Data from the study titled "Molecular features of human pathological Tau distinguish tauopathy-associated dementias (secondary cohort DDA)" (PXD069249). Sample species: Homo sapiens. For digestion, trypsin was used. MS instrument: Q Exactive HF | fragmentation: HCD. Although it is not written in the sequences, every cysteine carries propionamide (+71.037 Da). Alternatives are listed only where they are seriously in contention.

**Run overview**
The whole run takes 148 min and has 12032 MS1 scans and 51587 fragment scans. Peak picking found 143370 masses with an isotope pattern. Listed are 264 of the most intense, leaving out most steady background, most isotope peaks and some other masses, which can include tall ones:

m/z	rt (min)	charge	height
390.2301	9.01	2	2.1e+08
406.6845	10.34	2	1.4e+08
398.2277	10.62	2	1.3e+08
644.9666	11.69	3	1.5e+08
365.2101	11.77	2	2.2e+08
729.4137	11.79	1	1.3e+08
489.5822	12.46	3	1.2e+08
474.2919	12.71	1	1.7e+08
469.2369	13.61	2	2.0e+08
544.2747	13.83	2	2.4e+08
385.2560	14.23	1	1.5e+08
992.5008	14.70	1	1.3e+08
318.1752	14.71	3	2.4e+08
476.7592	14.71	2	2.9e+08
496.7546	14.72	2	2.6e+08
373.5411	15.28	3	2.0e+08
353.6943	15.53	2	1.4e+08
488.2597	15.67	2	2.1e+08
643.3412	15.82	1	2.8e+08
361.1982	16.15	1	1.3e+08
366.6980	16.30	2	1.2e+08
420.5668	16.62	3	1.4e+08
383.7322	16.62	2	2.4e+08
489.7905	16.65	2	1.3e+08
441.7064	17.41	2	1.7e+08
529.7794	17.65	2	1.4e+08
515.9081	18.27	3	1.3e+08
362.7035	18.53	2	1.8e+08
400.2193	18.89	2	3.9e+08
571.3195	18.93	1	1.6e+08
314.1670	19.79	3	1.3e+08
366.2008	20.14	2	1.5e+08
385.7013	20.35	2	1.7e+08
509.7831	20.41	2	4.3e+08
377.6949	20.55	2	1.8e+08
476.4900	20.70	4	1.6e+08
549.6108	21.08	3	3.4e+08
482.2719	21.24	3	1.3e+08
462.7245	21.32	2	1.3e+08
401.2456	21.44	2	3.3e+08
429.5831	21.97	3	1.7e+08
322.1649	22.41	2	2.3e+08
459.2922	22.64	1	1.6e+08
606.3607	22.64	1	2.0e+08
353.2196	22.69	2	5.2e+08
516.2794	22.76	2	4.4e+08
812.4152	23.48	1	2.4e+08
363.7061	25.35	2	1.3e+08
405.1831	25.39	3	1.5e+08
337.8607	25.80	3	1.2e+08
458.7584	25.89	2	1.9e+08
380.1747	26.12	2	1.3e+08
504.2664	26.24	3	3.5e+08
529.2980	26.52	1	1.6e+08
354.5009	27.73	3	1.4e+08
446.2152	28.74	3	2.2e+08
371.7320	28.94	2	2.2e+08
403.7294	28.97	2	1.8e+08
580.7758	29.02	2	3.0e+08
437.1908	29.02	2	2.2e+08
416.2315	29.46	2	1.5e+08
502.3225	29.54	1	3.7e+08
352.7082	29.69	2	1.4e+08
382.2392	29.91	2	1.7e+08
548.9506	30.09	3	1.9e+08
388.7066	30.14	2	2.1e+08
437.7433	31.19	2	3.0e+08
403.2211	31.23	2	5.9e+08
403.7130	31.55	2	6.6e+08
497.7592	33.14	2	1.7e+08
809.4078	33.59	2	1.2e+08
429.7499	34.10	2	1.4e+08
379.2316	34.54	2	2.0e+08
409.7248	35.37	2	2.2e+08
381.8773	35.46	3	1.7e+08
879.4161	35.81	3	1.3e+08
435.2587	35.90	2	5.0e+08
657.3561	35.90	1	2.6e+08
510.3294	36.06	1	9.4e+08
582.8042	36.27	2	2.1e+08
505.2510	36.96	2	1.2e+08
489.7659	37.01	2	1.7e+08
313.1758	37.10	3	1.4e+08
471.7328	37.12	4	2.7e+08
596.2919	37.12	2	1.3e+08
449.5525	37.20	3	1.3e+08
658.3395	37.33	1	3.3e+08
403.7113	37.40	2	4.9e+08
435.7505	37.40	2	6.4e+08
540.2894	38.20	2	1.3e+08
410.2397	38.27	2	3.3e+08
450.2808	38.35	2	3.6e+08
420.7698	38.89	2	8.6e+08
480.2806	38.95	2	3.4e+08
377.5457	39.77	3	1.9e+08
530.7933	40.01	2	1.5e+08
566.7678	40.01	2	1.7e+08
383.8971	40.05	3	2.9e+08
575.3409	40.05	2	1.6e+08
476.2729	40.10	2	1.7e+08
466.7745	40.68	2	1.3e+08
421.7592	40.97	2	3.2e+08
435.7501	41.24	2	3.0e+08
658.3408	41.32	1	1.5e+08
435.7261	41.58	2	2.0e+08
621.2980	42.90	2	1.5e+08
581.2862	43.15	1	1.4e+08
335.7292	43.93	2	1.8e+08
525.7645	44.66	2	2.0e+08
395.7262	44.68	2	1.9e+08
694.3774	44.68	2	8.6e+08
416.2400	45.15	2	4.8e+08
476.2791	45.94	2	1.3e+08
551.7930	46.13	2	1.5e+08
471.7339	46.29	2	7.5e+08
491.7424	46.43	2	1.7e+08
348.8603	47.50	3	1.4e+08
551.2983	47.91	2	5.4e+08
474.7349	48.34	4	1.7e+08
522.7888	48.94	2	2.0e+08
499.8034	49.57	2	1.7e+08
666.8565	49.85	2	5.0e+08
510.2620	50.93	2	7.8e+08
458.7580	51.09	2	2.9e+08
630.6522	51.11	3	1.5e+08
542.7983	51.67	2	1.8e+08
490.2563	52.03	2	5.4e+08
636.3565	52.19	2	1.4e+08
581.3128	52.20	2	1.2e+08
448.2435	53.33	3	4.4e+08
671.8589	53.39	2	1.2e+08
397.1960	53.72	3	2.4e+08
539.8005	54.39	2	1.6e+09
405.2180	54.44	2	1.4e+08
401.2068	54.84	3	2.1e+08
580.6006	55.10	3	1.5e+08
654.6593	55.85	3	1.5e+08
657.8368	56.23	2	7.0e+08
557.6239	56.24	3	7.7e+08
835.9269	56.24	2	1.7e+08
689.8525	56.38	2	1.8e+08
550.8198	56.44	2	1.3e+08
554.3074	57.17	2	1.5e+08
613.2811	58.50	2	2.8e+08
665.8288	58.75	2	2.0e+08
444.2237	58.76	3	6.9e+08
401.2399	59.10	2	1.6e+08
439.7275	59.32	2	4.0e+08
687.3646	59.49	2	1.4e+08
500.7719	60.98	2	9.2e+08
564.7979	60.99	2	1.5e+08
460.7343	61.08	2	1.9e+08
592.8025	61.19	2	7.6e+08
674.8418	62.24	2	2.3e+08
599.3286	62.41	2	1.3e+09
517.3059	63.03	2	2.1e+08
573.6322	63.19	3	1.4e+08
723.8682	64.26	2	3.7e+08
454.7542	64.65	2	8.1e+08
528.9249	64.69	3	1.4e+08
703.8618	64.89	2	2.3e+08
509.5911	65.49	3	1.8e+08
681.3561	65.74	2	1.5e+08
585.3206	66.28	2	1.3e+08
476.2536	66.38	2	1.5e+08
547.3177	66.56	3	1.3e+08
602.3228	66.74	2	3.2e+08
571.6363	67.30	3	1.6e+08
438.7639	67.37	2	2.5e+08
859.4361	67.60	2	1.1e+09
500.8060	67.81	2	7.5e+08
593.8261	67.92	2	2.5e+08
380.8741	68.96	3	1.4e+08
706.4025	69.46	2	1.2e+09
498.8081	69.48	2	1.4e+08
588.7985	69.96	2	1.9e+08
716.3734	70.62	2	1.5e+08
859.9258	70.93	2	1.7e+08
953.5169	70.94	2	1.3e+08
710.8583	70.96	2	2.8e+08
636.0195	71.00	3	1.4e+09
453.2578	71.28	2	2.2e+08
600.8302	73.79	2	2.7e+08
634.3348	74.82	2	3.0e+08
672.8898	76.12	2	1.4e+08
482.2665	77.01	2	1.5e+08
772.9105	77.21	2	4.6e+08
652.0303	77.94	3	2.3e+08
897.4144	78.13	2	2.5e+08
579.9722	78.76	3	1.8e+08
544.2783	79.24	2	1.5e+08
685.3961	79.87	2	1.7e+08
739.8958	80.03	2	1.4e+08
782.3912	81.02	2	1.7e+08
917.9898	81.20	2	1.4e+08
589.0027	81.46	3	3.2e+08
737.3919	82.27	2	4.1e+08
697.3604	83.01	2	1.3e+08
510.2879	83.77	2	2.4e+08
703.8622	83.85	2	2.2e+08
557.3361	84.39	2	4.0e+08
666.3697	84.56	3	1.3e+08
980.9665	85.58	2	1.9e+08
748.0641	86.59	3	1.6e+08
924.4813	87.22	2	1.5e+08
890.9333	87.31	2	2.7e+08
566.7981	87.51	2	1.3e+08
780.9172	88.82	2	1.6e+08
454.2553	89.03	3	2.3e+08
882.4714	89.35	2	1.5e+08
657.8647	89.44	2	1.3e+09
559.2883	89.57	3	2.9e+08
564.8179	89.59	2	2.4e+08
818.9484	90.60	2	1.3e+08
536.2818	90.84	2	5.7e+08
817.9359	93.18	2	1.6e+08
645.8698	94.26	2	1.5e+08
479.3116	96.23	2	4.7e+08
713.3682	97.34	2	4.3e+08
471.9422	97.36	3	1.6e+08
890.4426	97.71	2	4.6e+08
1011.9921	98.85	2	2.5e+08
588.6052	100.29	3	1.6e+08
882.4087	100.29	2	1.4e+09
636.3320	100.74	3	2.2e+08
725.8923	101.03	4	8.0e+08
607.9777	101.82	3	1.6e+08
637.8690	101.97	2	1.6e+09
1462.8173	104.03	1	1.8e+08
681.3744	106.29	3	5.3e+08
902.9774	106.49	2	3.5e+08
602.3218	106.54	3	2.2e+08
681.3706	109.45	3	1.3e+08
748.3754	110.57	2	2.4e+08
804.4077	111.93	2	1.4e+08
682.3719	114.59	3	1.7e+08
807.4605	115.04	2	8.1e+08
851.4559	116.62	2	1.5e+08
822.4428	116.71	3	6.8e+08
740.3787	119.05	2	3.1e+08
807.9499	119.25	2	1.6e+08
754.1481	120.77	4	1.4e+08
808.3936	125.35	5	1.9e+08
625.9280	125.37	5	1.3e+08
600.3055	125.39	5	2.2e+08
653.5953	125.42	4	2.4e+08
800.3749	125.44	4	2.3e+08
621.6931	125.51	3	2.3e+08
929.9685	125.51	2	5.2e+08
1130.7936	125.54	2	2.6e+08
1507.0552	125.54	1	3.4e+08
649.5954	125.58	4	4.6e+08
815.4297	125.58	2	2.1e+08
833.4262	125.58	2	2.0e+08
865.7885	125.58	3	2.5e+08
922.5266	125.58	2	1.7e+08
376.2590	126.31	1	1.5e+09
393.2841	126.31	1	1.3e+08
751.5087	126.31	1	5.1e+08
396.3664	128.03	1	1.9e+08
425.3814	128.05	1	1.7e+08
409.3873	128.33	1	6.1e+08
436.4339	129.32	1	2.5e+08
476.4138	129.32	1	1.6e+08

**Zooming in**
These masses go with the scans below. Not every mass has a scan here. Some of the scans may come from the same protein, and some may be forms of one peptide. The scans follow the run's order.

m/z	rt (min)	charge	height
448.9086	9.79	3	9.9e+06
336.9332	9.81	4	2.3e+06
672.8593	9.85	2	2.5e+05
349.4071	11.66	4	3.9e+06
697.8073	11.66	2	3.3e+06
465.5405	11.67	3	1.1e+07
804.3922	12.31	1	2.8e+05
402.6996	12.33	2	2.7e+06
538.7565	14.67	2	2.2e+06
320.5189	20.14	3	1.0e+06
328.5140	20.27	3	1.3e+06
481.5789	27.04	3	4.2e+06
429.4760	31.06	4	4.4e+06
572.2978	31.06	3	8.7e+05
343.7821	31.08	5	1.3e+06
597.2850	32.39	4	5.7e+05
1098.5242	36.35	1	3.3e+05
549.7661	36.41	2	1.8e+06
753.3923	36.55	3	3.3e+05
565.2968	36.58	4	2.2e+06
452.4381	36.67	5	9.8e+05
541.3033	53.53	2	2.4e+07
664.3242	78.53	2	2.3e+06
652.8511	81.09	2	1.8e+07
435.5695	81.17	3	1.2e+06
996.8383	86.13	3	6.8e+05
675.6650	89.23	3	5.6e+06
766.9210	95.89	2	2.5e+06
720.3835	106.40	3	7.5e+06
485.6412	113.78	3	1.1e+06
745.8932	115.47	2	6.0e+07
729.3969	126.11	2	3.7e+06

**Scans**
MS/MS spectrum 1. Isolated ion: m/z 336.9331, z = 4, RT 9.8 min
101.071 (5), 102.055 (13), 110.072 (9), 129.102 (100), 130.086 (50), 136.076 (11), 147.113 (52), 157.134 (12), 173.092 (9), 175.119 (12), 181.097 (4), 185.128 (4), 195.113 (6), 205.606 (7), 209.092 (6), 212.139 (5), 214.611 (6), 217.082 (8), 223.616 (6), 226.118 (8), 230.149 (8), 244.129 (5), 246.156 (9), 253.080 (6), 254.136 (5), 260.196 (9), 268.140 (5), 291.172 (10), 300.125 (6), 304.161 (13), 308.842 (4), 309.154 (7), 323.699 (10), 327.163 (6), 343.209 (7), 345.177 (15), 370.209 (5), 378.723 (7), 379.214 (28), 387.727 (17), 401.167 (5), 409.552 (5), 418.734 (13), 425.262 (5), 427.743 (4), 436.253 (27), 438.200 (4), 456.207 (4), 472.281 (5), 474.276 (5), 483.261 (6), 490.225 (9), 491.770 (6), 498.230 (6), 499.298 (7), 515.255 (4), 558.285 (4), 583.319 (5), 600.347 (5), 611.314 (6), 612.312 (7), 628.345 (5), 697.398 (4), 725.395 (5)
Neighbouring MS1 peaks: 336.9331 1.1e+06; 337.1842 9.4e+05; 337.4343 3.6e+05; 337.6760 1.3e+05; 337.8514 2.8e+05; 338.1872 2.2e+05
Marked peaks: y1-H2O+ at 129.102; y1+ at 147.113; y1-NH3+ at 130.086; y6-NH3++ at 379.214; y7++ at 436.253; y6++ at 387.727; b3+ at 345.177; imm E at 102.055; y5++ at 323.699; y7+++ at 291.172; b3++ at 173.092; y2+ at 260.196; int PQ at 226.118; b2+ at 230.149; y6-H2O++ at 378.723; int PQRET at 612.312; b3-H2O+ at 327.163; y8-H2O++ at 491.770; y4-H2O+ at 472.281; imm Q at 101.071; int KD at 244.129; b2-H2O+ at 212.139; int PQRETL at 725.395; y9++ at 558.285; b4-H2O+ at 456.207; int QRET at 515.255; y7-NH3++ at 427.743
Sequence: TKDEPQRETLK (99%)
Protein: CD9 antigen (CD9, P21926)

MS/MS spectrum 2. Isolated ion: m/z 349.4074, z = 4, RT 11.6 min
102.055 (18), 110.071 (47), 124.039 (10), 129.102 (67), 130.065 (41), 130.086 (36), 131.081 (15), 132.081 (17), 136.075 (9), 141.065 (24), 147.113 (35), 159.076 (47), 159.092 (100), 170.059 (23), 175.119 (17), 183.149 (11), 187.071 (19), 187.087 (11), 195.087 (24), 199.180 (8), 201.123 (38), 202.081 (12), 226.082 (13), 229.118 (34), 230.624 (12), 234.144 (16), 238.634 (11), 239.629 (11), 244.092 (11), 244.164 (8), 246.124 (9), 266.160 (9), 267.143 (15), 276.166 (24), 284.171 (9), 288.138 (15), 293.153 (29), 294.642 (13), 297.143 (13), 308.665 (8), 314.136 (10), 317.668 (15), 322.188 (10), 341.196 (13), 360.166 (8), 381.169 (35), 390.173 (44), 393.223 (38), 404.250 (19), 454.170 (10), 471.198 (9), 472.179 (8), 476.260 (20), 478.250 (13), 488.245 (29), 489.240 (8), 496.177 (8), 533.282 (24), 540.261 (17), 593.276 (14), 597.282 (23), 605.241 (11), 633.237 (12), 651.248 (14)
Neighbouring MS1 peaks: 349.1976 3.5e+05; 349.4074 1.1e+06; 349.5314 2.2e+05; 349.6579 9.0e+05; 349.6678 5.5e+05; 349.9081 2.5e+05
Marked peaks: imm W at 159.092; y1-H2O+ at 129.102; imm H at 110.071; y7++ at 390.173; a2+ at 201.123; y1-NH3+ at 130.086; y1+ at 147.113; y7-H2O++ at 381.169; b2+ at 229.118; imm E at 102.055; y5-H2O++ at 288.138; y2-NH3+ at 267.143; y5+ at 593.276; y4+ at 478.250; y5++ at 297.143; y3+ at 341.196; y4++ at 239.629; y2-H2O+ at 266.160; y2+ at 284.171
Sequence: VENSWGEDHGHK (99%)
Protein: Bleomycin hydrolase (BLMH, Q13867)

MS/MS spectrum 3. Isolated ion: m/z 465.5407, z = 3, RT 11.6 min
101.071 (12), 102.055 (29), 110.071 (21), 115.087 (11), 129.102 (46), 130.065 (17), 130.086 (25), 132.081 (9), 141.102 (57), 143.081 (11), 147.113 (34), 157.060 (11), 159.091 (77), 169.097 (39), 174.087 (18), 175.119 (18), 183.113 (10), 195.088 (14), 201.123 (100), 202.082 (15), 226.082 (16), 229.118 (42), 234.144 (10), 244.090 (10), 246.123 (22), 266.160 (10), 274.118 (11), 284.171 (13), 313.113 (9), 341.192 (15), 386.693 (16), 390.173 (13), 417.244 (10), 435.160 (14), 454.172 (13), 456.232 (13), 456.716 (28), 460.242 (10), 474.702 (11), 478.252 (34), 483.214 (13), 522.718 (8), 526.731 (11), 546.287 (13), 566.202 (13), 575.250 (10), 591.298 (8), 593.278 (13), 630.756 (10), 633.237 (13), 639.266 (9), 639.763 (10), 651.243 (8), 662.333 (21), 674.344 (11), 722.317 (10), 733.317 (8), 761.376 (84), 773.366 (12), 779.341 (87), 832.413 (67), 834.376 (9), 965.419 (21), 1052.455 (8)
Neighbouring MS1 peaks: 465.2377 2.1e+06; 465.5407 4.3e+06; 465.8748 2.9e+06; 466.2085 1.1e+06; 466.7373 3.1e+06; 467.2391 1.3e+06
Same neutral mass as scan 2, in a different charge state and at about the same time. Shared peaks include that scan's b2+, y1+, y2+, y3+, y4+, y5+ and y7++.
Marked peaks: a2+ at 201.123; y7+ at 779.341; imm W at 159.091; y1-H2O+ at 129.102; b2+ at 229.118; y1+ at 147.113; y4+ at 478.252; imm E at 102.055; y1-NH3+ at 130.086; int SW-CO at 246.123; imm H at 110.071; y8+ at 965.419; int NS-CO at 174.087; int EN-H2O at 226.082; y3+ at 341.192; int NS at 202.082; int HG at 195.088; y8++ at 483.214; y5+ at 593.278; y2+ at 284.171; y7++ at 390.173; y8-NH3++ at 474.702; y9++ at 526.731; int SW at 274.118; y6+ at 722.317; int EN at 244.090; y2-H2O+ at 266.160; y4-H2O+ at 460.242; y11-NH3++ at 639.763; y11-H2O++ at 639.266; y9+ at 1052.455
Sequence: VENSWGEDHGHK (99%)
Protein: Bleomycin hydrolase (BLMH, Q13867)

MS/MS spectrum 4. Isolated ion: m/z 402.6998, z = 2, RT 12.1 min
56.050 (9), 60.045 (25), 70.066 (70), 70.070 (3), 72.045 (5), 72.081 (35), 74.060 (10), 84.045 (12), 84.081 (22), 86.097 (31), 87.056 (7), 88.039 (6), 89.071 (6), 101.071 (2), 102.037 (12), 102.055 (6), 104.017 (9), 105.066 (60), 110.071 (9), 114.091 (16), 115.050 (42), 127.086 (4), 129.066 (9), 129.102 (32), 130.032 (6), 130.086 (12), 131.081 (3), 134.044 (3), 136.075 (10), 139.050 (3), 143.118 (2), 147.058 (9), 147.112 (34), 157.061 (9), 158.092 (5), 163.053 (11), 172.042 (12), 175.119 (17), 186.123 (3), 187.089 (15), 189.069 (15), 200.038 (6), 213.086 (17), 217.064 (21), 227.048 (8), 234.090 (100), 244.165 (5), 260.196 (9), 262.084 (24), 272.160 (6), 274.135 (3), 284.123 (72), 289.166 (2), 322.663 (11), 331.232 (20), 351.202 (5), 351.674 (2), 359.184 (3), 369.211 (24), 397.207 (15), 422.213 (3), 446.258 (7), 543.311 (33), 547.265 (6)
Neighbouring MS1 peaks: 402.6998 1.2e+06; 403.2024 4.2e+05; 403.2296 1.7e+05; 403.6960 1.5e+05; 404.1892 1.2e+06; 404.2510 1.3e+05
Marked peaks: a2+ at 234.090; int PDA at 284.123; imm P at 70.066; y1+ at 147.112; y5+ at 543.311; y1-H2O+ at 129.102; imm L/I at 86.097; a1+ at 60.045; b2+ at 262.084; imm K-NH3 at 84.081; y3+ at 331.232; int PDAI at 397.207; y1-NH3+ at 130.086; y2+ at 260.196; y4+ at 446.258; y5++ at 272.160; imm D at 88.039; y6++ at 359.184
Sequence: SCPDAIK (99%)
Protein: CD9 antigen (CD9, P21926)

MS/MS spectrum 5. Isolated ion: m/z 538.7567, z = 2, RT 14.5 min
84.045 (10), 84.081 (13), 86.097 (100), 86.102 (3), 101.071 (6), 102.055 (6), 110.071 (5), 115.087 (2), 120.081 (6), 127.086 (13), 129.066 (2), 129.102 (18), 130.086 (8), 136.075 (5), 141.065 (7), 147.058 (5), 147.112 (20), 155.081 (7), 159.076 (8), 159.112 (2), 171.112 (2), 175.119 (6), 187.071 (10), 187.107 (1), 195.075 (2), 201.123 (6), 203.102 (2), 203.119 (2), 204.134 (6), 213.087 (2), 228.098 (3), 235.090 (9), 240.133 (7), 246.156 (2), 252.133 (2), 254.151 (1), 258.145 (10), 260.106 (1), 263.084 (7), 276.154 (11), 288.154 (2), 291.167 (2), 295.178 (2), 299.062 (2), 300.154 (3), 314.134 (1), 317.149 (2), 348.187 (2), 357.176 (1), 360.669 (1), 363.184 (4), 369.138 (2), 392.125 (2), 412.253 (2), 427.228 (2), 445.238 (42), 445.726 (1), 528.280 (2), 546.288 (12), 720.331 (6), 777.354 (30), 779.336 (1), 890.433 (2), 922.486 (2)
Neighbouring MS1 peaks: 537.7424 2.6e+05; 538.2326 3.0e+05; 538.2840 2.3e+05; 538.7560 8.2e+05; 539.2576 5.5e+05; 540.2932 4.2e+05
Marked peaks: imm L/I at 86.097; y5+ at 445.238; y8+ at 777.354; y1+ at 147.112; y1-H2O+ at 129.102; imm K-NH3 at 84.081; int PG-CO at 127.086; y6+ at 546.288; b2+ at 187.071; y1-NH3+ at 130.086; a2+ at 159.076; int PG at 155.081; y7+ at 720.331; y2+ at 204.134; b3+ at 300.154; y4+ at 348.187; int IG at 171.112; y3+ at 291.167; y9+ at 890.433; y5-H2O+ at 427.228; y6-H2O+ at 528.280; y7++ at 360.669; y2-NH3+ at 187.107; b4+ at 357.176; y9++ at 445.726
Sequence: ADIGCTPGSGK (99%)
Protein: Complement C3 (C3, P01024)

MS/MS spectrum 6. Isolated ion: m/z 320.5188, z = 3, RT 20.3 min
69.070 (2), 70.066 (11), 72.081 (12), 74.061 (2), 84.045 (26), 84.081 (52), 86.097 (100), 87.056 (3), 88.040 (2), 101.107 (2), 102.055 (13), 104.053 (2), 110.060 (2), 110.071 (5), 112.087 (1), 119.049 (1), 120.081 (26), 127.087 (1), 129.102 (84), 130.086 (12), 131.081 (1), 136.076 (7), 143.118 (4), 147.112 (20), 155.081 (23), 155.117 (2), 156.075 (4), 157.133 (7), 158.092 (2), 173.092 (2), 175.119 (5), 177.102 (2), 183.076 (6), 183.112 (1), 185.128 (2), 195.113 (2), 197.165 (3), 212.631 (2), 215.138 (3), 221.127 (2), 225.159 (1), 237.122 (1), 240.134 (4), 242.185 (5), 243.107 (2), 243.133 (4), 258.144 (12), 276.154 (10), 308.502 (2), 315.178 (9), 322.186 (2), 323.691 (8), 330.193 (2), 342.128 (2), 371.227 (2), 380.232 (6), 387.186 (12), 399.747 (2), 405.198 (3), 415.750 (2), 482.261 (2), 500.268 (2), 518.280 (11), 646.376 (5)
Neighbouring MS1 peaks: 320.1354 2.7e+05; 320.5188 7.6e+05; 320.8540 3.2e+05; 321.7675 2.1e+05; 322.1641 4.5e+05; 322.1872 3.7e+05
Marked peaks: imm L/I at 86.097; y1-H2O+ at 129.102; imm K-NH3 at 84.081; imm E-H2O at 84.045; y1+ at 147.112; a1+ at 102.055; y2-H2O+ at 258.144; y1-NH3+ at 130.086; y3-H2O+ at 387.186; y4+ at 518.280; y2+ at 276.154; y5-NH3++ at 315.178; y5++ at 323.691; int AL-CO at 157.133; b2-H2O+ at 183.076; y6++ at 380.232; int LK at 242.185; y5+ at 646.376; int LE at 243.133; int LE-CO at 215.138; y3+ at 405.198; imm K at 101.107; y6-H2O++ at 371.227; y1++ at 74.061; y7++ at 415.750; b4-H2O++ at 212.631; int AL at 185.128; a2+ at 173.092; y4-H2O+ at 500.268
Sequence: EALKLEEK (99%)
Protein: Complement C3 (C3, P01024)

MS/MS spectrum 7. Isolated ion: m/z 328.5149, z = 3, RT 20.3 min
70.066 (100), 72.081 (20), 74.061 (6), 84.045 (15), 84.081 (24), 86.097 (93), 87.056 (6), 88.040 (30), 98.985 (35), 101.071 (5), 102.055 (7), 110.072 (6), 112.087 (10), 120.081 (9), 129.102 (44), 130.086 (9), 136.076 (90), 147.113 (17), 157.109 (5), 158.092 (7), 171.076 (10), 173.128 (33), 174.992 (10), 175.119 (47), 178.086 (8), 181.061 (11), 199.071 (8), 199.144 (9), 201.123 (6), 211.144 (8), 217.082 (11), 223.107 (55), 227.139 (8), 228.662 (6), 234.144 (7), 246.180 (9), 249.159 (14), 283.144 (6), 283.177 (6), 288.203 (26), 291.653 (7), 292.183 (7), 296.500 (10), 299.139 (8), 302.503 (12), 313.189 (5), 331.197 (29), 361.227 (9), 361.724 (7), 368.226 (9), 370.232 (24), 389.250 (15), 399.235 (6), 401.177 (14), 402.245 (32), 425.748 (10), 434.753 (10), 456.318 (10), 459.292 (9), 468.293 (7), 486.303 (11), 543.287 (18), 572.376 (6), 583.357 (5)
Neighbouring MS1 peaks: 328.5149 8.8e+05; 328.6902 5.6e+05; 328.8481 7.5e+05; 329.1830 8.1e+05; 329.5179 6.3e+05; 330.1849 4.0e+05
Marked peaks: imm P at 70.066; imm L/I at 86.097; y1+ at 175.119; a1+ at 88.040; y2+ at 288.203; y6++ at 370.232; y3+ at 389.250; imm E-H2O at 84.045; b3+ at 401.177; y4+ at 486.303; a2+ at 217.082; imm R-NH3 at 112.087; y7-H2O++ at 425.748; y7++ at 434.753; y6-H2O++ at 361.227; imm E at 102.055; y5++ at 292.183; y1-NH3+ at 158.092; y4-H2O+ at 468.293; y5-H2O++ at 283.177; imm T at 74.061; y1-H2O+ at 157.109; y5+ at 583.357
Sequence: DERPPTLR (99%)
Protein: Isoform LCRMP-1 of Dihydropyrimidinase-related protein 1 (CRMP1, Q14194-2)

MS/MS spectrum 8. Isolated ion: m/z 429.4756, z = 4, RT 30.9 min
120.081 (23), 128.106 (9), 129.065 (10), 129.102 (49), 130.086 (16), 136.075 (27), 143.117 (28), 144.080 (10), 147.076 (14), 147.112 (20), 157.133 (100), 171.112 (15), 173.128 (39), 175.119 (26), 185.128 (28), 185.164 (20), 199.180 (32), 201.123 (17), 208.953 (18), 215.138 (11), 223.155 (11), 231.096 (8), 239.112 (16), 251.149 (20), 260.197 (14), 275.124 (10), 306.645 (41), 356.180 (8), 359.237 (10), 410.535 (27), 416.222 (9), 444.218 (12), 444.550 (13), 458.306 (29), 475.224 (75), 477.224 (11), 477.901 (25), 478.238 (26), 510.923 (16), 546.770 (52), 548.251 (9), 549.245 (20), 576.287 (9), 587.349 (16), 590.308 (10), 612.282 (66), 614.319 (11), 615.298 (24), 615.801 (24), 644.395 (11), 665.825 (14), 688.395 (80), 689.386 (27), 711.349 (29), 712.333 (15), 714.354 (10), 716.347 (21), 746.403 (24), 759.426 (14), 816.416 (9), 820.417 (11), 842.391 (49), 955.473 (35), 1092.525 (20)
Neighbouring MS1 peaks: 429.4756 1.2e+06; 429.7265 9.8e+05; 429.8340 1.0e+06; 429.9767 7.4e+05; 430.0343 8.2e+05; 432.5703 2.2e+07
Marked peaks: a2+ at 157.133; y4+ at 475.224; y5+ at 612.282; y9++ at 546.770; y7+ at 842.391; y5++ at 306.645; int VT-CO at 173.128; y8+ at 955.473; y6+ at 711.349; b2+ at 185.128; y10+++ at 410.535; y1+ at 175.119; y8++ at 478.238; y12+++ at 477.901; y10++ M+1 at 615.801; y10++ at 615.298; y12++ at 716.347; y9+ at 1092.525; int HL at 251.149; int VT at 201.123; int TH at 239.112; y13+++ at 510.923; y11++ at 665.825; y11+++ M+1 at 444.550; y11+++ at 444.218; int HL-CO at 223.155; int HH at 275.124; y6++ at 356.180
Sequence: ALVTTHHLMVHGNER (99%)
Protein: Clathrin coat assembly protein AP180 (SNAP91, O60641)

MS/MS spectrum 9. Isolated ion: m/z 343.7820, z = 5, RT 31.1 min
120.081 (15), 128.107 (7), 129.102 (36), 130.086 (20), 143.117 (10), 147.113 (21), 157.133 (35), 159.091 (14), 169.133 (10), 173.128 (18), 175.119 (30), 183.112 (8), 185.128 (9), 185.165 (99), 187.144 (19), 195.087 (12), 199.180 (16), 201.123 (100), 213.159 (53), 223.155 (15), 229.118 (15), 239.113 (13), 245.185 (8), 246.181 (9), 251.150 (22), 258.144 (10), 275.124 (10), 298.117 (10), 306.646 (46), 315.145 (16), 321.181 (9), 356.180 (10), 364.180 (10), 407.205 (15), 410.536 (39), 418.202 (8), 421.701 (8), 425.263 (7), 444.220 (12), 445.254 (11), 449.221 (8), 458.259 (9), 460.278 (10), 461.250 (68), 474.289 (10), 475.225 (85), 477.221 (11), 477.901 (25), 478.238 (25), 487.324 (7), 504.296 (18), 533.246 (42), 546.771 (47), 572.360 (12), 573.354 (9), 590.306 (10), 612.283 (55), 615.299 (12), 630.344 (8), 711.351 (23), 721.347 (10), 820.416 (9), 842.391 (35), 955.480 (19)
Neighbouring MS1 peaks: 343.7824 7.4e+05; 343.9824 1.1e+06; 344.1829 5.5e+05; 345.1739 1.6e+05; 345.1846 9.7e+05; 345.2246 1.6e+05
The same neutral mass as scan 8, at another charge and at about the same time. The peaks in common include that scan's y7+, y8+, y8++, y9++, y10++, y10+++, y11+++ and y12+++.
Marked peaks: y4+ at 475.225; y5+ at 612.283; y9++ at 546.771; y5++ at 306.646; y10+++ at 410.536; a2+ at 157.133; y7+ at 842.391; y1+ at 175.119; y8++ at 478.238; y12+++ at 477.901; y6+ at 711.351; y8+ at 955.480; y10++ at 615.299; y11+++ at 444.220; int TTHH at 477.221; y6++ at 356.180; b2+ at 185.128; y3+ at 418.202; y7++ at 421.701
Sequence: ALVTTHHLMVHGNER (99%)
Protein: Clathrin coat assembly protein AP180 (SNAP91, O60641)

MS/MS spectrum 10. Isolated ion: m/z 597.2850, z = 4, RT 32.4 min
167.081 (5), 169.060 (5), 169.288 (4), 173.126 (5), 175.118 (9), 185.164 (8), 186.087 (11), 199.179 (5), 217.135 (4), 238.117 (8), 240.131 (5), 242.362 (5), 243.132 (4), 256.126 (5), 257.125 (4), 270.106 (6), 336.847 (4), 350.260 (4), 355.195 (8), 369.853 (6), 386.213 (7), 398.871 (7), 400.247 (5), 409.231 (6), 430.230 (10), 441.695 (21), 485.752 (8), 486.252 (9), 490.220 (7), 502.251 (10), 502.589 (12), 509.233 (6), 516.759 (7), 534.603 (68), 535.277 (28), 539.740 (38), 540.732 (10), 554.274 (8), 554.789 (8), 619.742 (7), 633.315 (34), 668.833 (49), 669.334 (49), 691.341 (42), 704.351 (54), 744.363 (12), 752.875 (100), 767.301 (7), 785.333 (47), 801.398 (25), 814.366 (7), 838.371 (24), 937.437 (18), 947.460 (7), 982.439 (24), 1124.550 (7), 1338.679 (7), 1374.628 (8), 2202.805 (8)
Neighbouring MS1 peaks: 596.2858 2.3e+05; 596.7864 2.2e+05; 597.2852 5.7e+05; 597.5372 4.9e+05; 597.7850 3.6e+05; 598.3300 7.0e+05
Marked peaks: y15++ at 752.875; y16+++ at 534.603; y14++ at 704.351; y13++ M+1 at 669.334; y13++ at 668.833; b7+ at 785.333; y12++ at 633.315; y16++ at 801.398; b8++ at 441.695; y15-NH3++ at 744.363; y15+++ M+1 at 502.589; int GQ at 186.087; y15+++ at 502.251; y9++ M+1 at 486.252; y1+ at 175.118; y9++ at 485.752; y10++ at 554.274; y11+++ at 398.871; y4+ at 386.213; b7-H2O+ at 767.301; b9++ at 490.220; b5-H2O+ at 509.233; b3+ at 270.106; y10+++ at 369.853; int PAA at 240.131
Sequence: GPDKEEEPPAAASHGQGWRPGGR (99%)
Protein: Isoform 3 of Seipin (BSCL2, Q96G97-4)

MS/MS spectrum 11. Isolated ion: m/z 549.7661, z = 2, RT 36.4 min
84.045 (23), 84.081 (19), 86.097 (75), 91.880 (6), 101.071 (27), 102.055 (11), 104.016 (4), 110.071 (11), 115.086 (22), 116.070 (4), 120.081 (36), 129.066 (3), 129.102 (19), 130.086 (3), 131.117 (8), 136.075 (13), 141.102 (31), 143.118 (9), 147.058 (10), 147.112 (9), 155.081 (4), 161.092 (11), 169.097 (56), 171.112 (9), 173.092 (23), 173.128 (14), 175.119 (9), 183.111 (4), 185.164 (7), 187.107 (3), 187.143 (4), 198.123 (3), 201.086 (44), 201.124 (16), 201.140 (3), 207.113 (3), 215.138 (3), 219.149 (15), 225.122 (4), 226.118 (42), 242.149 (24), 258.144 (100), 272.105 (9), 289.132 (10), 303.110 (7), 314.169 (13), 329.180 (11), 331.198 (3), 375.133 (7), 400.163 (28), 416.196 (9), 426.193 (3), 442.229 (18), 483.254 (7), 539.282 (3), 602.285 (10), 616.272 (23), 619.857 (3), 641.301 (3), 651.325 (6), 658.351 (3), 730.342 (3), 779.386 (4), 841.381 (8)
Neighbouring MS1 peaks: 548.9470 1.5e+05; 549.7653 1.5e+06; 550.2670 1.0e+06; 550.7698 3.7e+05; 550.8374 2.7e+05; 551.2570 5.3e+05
Marked peaks: y3+ at 258.144; imm L/I at 86.097; b2+ at 201.086; int QCP at 400.163; imm Q at 101.071; imm E-H2O at 84.045; b5+ at 616.272; a2+ at 173.092; b4+ at 442.229; b3+ at 314.169; y2+ at 161.092; imm E at 102.055; int LQC at 416.196; b7+ at 841.381; y5+ at 483.254
Sequence: AELQCPQPAA (99%)
Protein: Complement C3 (C3, P01024)

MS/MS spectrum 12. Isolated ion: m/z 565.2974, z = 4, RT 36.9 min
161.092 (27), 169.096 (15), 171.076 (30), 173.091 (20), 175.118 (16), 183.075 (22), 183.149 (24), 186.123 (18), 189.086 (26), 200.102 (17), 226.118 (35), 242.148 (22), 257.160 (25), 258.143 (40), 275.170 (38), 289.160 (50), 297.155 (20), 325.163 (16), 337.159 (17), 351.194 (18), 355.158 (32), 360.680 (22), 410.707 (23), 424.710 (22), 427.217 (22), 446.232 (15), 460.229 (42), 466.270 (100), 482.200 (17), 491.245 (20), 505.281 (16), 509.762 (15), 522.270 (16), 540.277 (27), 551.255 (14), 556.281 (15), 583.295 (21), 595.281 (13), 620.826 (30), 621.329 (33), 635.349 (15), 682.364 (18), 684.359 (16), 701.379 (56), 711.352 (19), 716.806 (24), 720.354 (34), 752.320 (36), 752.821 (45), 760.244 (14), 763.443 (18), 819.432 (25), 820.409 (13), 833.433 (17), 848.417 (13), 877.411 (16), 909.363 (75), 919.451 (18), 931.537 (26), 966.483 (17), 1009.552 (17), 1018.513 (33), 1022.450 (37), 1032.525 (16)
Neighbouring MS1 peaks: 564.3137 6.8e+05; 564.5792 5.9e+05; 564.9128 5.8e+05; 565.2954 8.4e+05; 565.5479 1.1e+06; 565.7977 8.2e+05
Marked peaks: y6+ at 701.379; b8++ at 460.229; y2-NH3+ at 258.143; y2+ at 275.170; y11++ M+1 at 621.329; b9+ at 1018.513; int PQE at 355.158; y11++ at 620.826; int PQEGK at 540.277; y2-H2O+ at 257.160; b7++ at 424.710; int PITN[Deamidated] at 427.217; b2-NH3+ at 183.075; b5+ at 583.295; y4+ at 491.245; b6+ at 711.352; y6++ at 351.194; b8+ at 919.451; b3+ at 337.159; b2+ at 200.102; y6-NH3+ at 684.359; b9++ at 509.762; b7+ at 848.417
Sequence: AQHVFQHAVPQEGKPITN[Deamidated]QK (98%)
Protein: Bleomycin hydrolase (BLMH, Q13867)

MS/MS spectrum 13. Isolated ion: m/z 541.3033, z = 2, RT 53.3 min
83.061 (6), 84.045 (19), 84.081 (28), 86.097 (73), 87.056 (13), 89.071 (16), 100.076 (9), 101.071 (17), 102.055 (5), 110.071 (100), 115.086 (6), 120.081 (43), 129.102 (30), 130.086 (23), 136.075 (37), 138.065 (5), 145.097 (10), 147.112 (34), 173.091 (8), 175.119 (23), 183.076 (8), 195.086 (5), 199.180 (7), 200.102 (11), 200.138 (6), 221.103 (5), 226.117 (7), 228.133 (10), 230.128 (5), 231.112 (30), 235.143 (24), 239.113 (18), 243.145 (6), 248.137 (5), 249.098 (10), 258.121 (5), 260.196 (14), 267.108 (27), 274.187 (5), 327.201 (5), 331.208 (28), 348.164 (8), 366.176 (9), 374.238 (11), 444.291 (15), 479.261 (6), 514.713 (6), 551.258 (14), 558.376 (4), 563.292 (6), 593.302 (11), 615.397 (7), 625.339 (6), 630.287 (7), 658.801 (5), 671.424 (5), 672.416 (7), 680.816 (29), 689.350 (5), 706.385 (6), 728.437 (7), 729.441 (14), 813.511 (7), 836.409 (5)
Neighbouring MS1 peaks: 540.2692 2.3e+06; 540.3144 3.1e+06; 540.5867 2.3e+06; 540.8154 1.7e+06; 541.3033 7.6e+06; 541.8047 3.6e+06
Marked peaks: none
Sequence: unidentified
A peptide near this m/z would explain some peaks: HEVININLK, 2+, precursor 540.32. Ions: y1+ at 147.112; y2+ at 260.196; b2+ at 267.108; b3+ at 366.176; y3+ at 374.238; b4+ at 479.261; b5+ at 593.302; b6+ at 706.385

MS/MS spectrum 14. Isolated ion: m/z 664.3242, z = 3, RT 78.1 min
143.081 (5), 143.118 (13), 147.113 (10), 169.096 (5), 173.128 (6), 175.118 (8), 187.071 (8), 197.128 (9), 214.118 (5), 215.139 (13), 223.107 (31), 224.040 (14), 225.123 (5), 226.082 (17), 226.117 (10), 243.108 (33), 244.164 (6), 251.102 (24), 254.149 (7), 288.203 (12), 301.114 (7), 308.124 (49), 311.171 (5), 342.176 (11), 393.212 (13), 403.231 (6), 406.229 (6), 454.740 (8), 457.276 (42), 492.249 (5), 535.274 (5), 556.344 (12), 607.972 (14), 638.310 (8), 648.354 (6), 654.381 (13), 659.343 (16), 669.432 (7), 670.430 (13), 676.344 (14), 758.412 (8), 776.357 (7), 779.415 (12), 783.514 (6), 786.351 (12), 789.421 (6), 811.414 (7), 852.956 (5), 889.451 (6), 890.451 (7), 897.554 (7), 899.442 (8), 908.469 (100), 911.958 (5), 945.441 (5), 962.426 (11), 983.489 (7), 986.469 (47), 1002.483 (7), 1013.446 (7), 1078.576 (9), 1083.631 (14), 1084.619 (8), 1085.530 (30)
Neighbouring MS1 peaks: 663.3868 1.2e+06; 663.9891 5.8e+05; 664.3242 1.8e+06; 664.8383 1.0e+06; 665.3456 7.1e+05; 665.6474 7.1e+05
Marked peaks: y5+ at 676.344; y2+ at 288.203; y1+ at 175.118; y3+ at 403.231; y6+ at 789.421
Sequence: SPQTN[Deamidated]GTTGVEQICVDIR as its M+1 isotope (60%)
Protein: Isoform 4 of Neuronal membrane glycoprotein M6-b (GPM6B, Q13491-4) (or a close relative), if the peptide is right

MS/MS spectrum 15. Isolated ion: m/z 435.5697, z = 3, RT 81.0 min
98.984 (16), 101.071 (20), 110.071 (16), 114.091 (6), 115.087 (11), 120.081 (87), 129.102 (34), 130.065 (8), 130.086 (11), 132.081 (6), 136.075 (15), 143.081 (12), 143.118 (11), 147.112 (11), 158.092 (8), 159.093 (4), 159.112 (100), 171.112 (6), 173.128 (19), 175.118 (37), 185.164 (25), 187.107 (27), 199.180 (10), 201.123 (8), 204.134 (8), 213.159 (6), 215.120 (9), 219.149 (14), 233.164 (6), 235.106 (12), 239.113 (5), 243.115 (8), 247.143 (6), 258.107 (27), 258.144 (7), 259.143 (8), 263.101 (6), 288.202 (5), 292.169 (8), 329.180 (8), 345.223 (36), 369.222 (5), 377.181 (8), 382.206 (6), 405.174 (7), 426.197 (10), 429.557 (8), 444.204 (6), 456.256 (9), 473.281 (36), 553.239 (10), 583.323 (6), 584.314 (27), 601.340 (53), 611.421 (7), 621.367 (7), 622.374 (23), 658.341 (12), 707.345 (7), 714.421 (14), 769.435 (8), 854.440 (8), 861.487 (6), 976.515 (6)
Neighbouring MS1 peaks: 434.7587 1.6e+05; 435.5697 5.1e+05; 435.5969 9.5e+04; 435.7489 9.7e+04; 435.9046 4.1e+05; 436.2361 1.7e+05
Marked peaks: a2+ at 159.112; imm F at 120.081; y5+ at 601.340; y1+ at 175.118; y3+ at 345.223; y4+ at 473.281; y5-NH3+ at 584.314; int AAD at 258.107; b2+ at 187.107; imm Q at 101.071; y6+ at 714.421; int AA at 143.081; int DF-CO at 235.106; int VA-CO at 143.118; int AA-CO at 115.087; b5-H2O+ at 426.197; y4-NH3+ at 456.256; y1-NH3+ at 158.092; b4+ at 329.180; b3+ at 258.144; int AADF at 405.174; y7+ at 861.487; y8+ at 976.515; b5+ at 444.204; int VA at 171.112; int DF at 263.101; y2+ at 288.202
Sequence: SVAADFIQQGIR (99%)
Protein: Dehydrogenase/reductase SDR family member 6 (BDH2, Q9BUT1)

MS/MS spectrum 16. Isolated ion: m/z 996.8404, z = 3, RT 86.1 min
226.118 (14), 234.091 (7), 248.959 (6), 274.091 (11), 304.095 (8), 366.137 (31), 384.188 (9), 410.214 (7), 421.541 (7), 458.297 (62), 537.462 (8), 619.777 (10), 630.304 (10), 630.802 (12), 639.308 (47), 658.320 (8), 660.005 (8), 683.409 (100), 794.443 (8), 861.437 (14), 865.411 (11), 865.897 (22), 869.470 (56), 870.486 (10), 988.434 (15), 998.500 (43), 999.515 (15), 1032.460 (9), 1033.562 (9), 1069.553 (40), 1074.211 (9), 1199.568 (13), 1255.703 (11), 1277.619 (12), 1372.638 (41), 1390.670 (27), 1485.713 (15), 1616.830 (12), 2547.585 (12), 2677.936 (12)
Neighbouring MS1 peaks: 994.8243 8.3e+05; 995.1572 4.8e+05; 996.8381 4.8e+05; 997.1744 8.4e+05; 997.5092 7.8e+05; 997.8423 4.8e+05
Marked peaks: y6+ at 683.409; y4+ at 458.297; y8+ at 869.470; b13++ at 639.308; y9+ at 998.500; y12+ at 1372.638; y10+ at 1069.553; b14+ at 1390.670; y13+ at 1485.713; int PQ at 226.118; b8+ at 861.437; b13-NH3++ at 630.802; b13+ at 1277.619; b13-H2O++ at 630.304; int PQSA at 384.188; int CE at 304.095; y7-H2O+ at 794.443
Sequence: KPQSAVYSTGSNGILLCEAEGEPQPTIK (90%)
Protein: Neural cell adhesion molecule L1-like protein (CHL1, O00533)

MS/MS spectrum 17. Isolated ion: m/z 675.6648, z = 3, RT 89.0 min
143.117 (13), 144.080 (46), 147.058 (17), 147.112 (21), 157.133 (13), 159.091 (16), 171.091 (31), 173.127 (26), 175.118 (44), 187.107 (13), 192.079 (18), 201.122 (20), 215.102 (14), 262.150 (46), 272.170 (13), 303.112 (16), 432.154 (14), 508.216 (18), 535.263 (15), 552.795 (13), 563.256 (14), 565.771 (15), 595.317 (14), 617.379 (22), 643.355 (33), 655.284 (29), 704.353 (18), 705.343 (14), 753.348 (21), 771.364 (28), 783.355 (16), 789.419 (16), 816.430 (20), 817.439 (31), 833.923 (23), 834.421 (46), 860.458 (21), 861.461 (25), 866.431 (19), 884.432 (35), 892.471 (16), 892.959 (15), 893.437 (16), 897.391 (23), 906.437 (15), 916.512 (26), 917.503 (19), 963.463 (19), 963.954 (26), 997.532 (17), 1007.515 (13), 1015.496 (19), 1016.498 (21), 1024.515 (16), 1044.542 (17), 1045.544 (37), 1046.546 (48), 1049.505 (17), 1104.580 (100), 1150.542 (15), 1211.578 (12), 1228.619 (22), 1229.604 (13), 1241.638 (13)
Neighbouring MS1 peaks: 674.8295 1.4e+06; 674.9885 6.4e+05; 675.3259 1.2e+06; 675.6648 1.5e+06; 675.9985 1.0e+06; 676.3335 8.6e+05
Marked peaks: y10+ at 1104.580; y15++ M+1 at 834.421; y1+ at 175.118; y15++ at 833.923; y5+ at 617.379; y8+ at 860.458; y18++ at 963.463; y7+ at 789.419; int PVDNH at 563.256; b2+ at 215.102; y11+ at 1241.638; y9+ at 1007.515; y2+ at 272.170; a2+ at 187.107; y10++ at 552.795
Sequence: VN[Deamidated]GSPVDNHPFAGDVVFPR (90%) or VNGSPVDN[Deamidated]HPFAGDVVFPR (5%)
Protein: Neural cell adhesion molecule L1-like protein (CHL1, O00533)

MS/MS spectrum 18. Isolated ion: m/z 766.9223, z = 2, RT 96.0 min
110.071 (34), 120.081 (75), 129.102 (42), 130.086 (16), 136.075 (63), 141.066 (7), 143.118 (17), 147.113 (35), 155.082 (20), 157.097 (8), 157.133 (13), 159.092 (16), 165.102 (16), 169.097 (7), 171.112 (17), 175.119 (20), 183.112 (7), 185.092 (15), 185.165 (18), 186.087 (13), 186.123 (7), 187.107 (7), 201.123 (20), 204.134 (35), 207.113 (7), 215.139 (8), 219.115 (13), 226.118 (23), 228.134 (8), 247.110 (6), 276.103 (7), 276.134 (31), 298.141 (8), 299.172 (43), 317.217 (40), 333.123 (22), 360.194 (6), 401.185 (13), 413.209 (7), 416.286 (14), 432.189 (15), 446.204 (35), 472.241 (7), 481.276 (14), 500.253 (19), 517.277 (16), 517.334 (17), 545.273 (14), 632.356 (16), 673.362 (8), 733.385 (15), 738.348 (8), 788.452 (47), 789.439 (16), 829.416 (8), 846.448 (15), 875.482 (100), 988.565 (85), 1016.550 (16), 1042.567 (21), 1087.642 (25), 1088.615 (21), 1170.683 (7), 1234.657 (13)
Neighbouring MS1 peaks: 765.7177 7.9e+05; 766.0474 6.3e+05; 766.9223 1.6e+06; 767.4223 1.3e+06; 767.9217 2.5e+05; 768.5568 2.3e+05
Marked peaks: y9+ at 875.482; y10+ at 988.565; y8+ at 788.452; b3+ at 299.172; y1-H2O+ at 129.102; y3+ at 317.217; y2+ at 204.134; b4+ at 446.204; y1+ at 147.113; y11+ at 1087.642; int GQM[Oxidation] at 333.123; int LS at 201.123; y5+ at 517.334; b2+ at 171.112; a2+ at 143.118; y1-NH3+ at 130.086; y6+ at 632.356; a5+ at 517.277; int GQM[Oxidation]V at 432.189; y4+ at 416.286; b5+ at 545.273; b5-CH4SO+ at 481.276; y12+ at 1234.657; int M[Oxidation]V-CO at 219.115; int GQ at 186.087; y13-NH3++ at 673.362; int GV at 157.097; y2-H2O+ at 186.123; int QM[Oxidation] at 276.103; int LS-H2O at 183.112; y2-NH3+ at 187.107; int M[Oxidation]VL at 360.194; int M[Oxidation]V at 247.110
Sequence: LGQM[Oxidation]VLSGVDTVLGK (99%)
Protein: Perilipin-3 (PLIN3, O60664)

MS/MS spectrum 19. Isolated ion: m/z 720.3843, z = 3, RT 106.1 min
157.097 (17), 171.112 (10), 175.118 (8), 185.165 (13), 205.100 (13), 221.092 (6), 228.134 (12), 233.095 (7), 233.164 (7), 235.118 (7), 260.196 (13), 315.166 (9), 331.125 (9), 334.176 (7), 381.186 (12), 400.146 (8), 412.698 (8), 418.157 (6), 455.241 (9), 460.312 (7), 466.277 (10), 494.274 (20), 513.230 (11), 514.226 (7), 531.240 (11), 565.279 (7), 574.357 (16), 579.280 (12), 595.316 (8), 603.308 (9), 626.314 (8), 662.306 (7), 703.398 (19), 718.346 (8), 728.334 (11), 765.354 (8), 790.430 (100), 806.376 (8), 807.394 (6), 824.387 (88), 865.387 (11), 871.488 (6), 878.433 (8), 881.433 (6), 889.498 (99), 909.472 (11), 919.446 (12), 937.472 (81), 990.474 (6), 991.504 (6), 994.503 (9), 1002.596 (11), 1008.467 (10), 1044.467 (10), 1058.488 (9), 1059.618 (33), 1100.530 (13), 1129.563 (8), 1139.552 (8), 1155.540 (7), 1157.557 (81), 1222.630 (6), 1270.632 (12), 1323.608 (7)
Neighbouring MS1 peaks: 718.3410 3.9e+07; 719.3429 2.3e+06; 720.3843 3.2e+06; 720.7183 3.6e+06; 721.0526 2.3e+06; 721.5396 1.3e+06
Marked peaks: y7+ at 790.430; y8+ at 889.498; b9+ at 824.387; b10+ at 937.472; b12+ at 1157.557; y10+ at 1059.618; b5+ at 494.274; y6+ at 703.398; b2+ at 157.097; y5+ at 574.357; b11+ at 1100.530; y2+ at 260.196; b13+ at 1270.632; b4+ at 381.186; b12++ at 579.280; y9+ at 1002.596; a10+ at 909.472; int GI at 171.112; a5+ at 466.277; int SEN at 331.125; int NSL at 315.166; b12-H2O+ at 1139.552; b6+ at 595.316; b9++ at 412.698; b9-H2O+ at 806.376; a12+ at 1129.563; int IYG at 334.176; y4+ at 460.312; int SENS at 418.157; int YG at 221.092; y8-H2O+ at 871.488
Sequence: VGSHITGGDIYGIVSENSLIK (99%)
Protein: V-type proton ATPase catalytic subunit A (ATP6V1A, P38606)

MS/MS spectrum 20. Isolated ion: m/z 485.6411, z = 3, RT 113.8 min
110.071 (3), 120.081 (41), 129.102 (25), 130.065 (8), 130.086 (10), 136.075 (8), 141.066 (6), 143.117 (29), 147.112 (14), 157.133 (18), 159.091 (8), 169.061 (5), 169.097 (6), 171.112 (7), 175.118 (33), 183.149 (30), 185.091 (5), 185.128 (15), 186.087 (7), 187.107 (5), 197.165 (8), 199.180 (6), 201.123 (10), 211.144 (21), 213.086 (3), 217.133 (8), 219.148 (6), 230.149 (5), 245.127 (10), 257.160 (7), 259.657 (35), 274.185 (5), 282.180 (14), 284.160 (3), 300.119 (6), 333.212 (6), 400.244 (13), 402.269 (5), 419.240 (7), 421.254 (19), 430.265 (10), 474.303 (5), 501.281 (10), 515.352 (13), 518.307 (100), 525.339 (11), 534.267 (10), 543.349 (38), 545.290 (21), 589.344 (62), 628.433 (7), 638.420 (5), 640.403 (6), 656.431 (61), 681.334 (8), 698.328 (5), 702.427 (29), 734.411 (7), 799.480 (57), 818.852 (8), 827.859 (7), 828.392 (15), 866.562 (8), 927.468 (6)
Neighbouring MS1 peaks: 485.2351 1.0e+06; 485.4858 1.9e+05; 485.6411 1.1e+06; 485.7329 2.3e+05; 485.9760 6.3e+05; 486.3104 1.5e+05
Marked peaks: y4+ at 518.307; y5+ at 589.344; b6+ at 656.431; y7+ at 799.480; imm F at 120.081; b5+ at 543.349; y4++ at 259.657; y1+ at 175.118; int LP-CO at 183.149; y6+ at 702.427; int LP at 211.144; y3+ at 421.254; int LA-CO at 157.133; int LA at 185.128; int PLA at 282.180; y7++ at 400.244; a5+ at 515.352; b5-H2O+ at 525.339; b4+ at 430.265; int PF at 245.127; y4-NH3+ at 501.281; int TV at 201.123; b8+ at 866.562; int PF-CO at 217.133; y2-NH3+ at 257.160; a6+ at 628.433; int AP at 169.097; a4+ at 402.269; b6-H2O+ at 638.420; y2+ at 274.185; b2+ at 230.149
Sequence: KTTVILPLAPFVR (99%)
Protein: Neural cell adhesion molecule L1-like protein (CHL1, O00533)

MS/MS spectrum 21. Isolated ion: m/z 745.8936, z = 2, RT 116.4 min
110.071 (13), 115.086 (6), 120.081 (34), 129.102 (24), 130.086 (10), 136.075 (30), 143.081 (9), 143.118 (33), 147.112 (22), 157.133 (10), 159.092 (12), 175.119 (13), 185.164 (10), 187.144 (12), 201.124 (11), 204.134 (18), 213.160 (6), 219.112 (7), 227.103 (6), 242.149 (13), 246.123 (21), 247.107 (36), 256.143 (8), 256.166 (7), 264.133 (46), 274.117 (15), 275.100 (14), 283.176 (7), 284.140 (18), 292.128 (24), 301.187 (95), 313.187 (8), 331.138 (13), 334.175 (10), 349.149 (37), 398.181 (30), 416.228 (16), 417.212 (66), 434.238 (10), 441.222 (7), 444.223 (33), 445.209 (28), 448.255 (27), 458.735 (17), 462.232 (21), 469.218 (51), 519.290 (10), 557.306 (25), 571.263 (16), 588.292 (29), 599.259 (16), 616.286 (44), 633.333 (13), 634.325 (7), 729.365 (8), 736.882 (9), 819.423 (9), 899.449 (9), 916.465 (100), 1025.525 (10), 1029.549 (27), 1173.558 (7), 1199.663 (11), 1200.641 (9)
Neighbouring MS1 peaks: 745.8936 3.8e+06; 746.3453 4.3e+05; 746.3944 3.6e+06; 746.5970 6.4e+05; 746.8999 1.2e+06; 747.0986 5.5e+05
Marked peaks: y8+ at 916.465; y3+ at 301.187; int PWNA at 469.218; a2+ at 264.133; int PWNAF at 616.286; b3+ at 349.149; imm F at 120.081; b4-H2O+ at 444.223; imm Y at 136.075; int PWN at 398.181; b4-NH3+ at 445.209; y9+ at 1029.549; y4+ at 448.255; b5-H2O+ at 557.306; y1-H2O+ at 129.102; b2+ at 292.128; y1+ at 147.112; b4+ at 462.232; int PW at 284.140; y2+ at 204.134; y8++ at 458.735; b2-H2O+ at 274.117; b2-NH3+ at 275.100; y6+ at 633.333; b3-H2O+ at 331.138; imm W at 159.092; y11+ at 1199.663; b9-H2O+ at 1025.525; y1-NH3+ at 130.086; int YGI at 334.175; a4+ at 434.238; y5+ at 519.290; prec-H2O++ at 736.882; int PW-CO at 256.143; int AF at 219.112; b10-NH3+ at 1173.558; y3-H2O+ at 283.176
Sequence: QYGIIPWNAFPGK (99%)
Protein: Isoform 4 of Neuronal membrane glycoprotein M6-b (GPM6B, Q13491-4) (or a close relative)

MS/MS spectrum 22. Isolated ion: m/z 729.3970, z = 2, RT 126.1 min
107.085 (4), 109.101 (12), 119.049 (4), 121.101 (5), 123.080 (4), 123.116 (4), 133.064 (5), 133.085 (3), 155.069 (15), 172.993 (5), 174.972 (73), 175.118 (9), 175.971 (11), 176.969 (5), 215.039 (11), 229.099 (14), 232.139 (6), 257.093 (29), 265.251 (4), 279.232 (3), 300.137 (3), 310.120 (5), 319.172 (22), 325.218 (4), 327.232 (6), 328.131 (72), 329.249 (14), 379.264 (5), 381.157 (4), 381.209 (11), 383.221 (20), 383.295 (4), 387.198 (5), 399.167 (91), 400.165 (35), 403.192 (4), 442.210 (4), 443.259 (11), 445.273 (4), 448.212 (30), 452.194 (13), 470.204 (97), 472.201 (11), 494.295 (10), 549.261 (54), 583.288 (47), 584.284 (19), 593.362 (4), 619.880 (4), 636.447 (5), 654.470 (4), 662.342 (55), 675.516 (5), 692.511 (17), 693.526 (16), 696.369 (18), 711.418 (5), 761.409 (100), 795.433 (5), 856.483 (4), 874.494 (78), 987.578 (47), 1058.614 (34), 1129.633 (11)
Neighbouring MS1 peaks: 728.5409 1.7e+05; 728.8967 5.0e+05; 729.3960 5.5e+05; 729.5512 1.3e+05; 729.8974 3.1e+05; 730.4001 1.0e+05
Marked peaks: none
Sequence: none found

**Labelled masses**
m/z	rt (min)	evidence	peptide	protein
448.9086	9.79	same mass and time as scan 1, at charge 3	TKDEPQRETLK	CD9
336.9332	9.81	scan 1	TKDEPQRETLK	CD9
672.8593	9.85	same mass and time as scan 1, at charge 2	TKDEPQRETLK	CD9
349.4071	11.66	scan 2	VENSWGEDHGHK	BLMH
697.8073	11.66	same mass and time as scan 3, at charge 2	VENSWGEDHGHK	BLMH
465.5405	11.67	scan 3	VENSWGEDHGHK	BLMH
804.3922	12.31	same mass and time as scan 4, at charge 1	SCPDAIK	CD9
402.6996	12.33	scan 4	SCPDAIK	CD9
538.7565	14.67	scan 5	ADIGCTPGSGK	C3
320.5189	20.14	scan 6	EALKLEEK	C3
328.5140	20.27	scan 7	DERPPTLR	CRMP1
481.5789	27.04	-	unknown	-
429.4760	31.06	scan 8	ALVTTHHLMVHGNER	SNAP91
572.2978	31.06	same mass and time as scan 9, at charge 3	ALVTTHHLMVHGNER	SNAP91
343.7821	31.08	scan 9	ALVTTHHLMVHGNER	SNAP91
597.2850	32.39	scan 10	GPDKEEEPPAAASHGQGWRPGGR	BSCL2
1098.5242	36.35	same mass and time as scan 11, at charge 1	AELQCPQPAA	C3
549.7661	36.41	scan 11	AELQCPQPAA	C3
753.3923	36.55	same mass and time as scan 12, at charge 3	AQHVFQHAVPQEGKPITN[Deamidated]QK	BLMH
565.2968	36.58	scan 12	AQHVFQHAVPQEGKPITN[Deamidated]QK	BLMH
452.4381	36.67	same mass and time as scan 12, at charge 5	AQHVFQHAVPQEGKPITN[Deamidated]QK	BLMH
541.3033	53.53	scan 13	unknown	-
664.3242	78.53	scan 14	SPQTN[Deamidated]GTTGVEQICVDIR as its M+1 isotope (uncertain)	GPM6B (or a close relative), if the peptide is right
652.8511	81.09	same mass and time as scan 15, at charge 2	SVAADFIQQGIR	BDH2
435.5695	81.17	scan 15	SVAADFIQQGIR	BDH2
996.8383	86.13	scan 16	KPQSAVYSTGSNGILLCEAEGEPQPTIK	CHL1
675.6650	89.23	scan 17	VN[Deamidated]GSPVDNHPFAGDVVFPR (site uncertain)	CHL1
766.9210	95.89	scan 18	LGQM[Oxidation]VLSGVDTVLGK	PLIN3
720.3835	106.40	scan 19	VGSHITGGDIYGIVSENSLIK	ATP6V1A
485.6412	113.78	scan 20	KTTVILPLAPFVR	CHL1
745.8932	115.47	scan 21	QYGIIPWNAFPGK	GPM6B (or a close relative)
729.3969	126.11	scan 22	unknown	-

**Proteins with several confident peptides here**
- Scans 1 and 4: 2 peptides of CD9 antigen (CD9, P21926). These scans cover residues 134-144 and 180-186 of its 228 residues.
- Scans 2, 3 and 12: 2 peptides of Bleomycin hydrolase (BLMH, Q13867). These scans cover residues 49-68 and 394-405 of its 455 residues.
- Scans 5, 6 and 11: 3 peptides of Complement C3 (C3, P01024). These scans cover residues 623-633, 658-667 and 1592-1599 of its 1663 residues.
- Scans 16, 17 and 20: 3 peptides of Neural cell adhesion molecule L1-like protein (CHL1, O00533). These scans cover residues 336-363, 366-384 and 669-681 of its 1208 residues.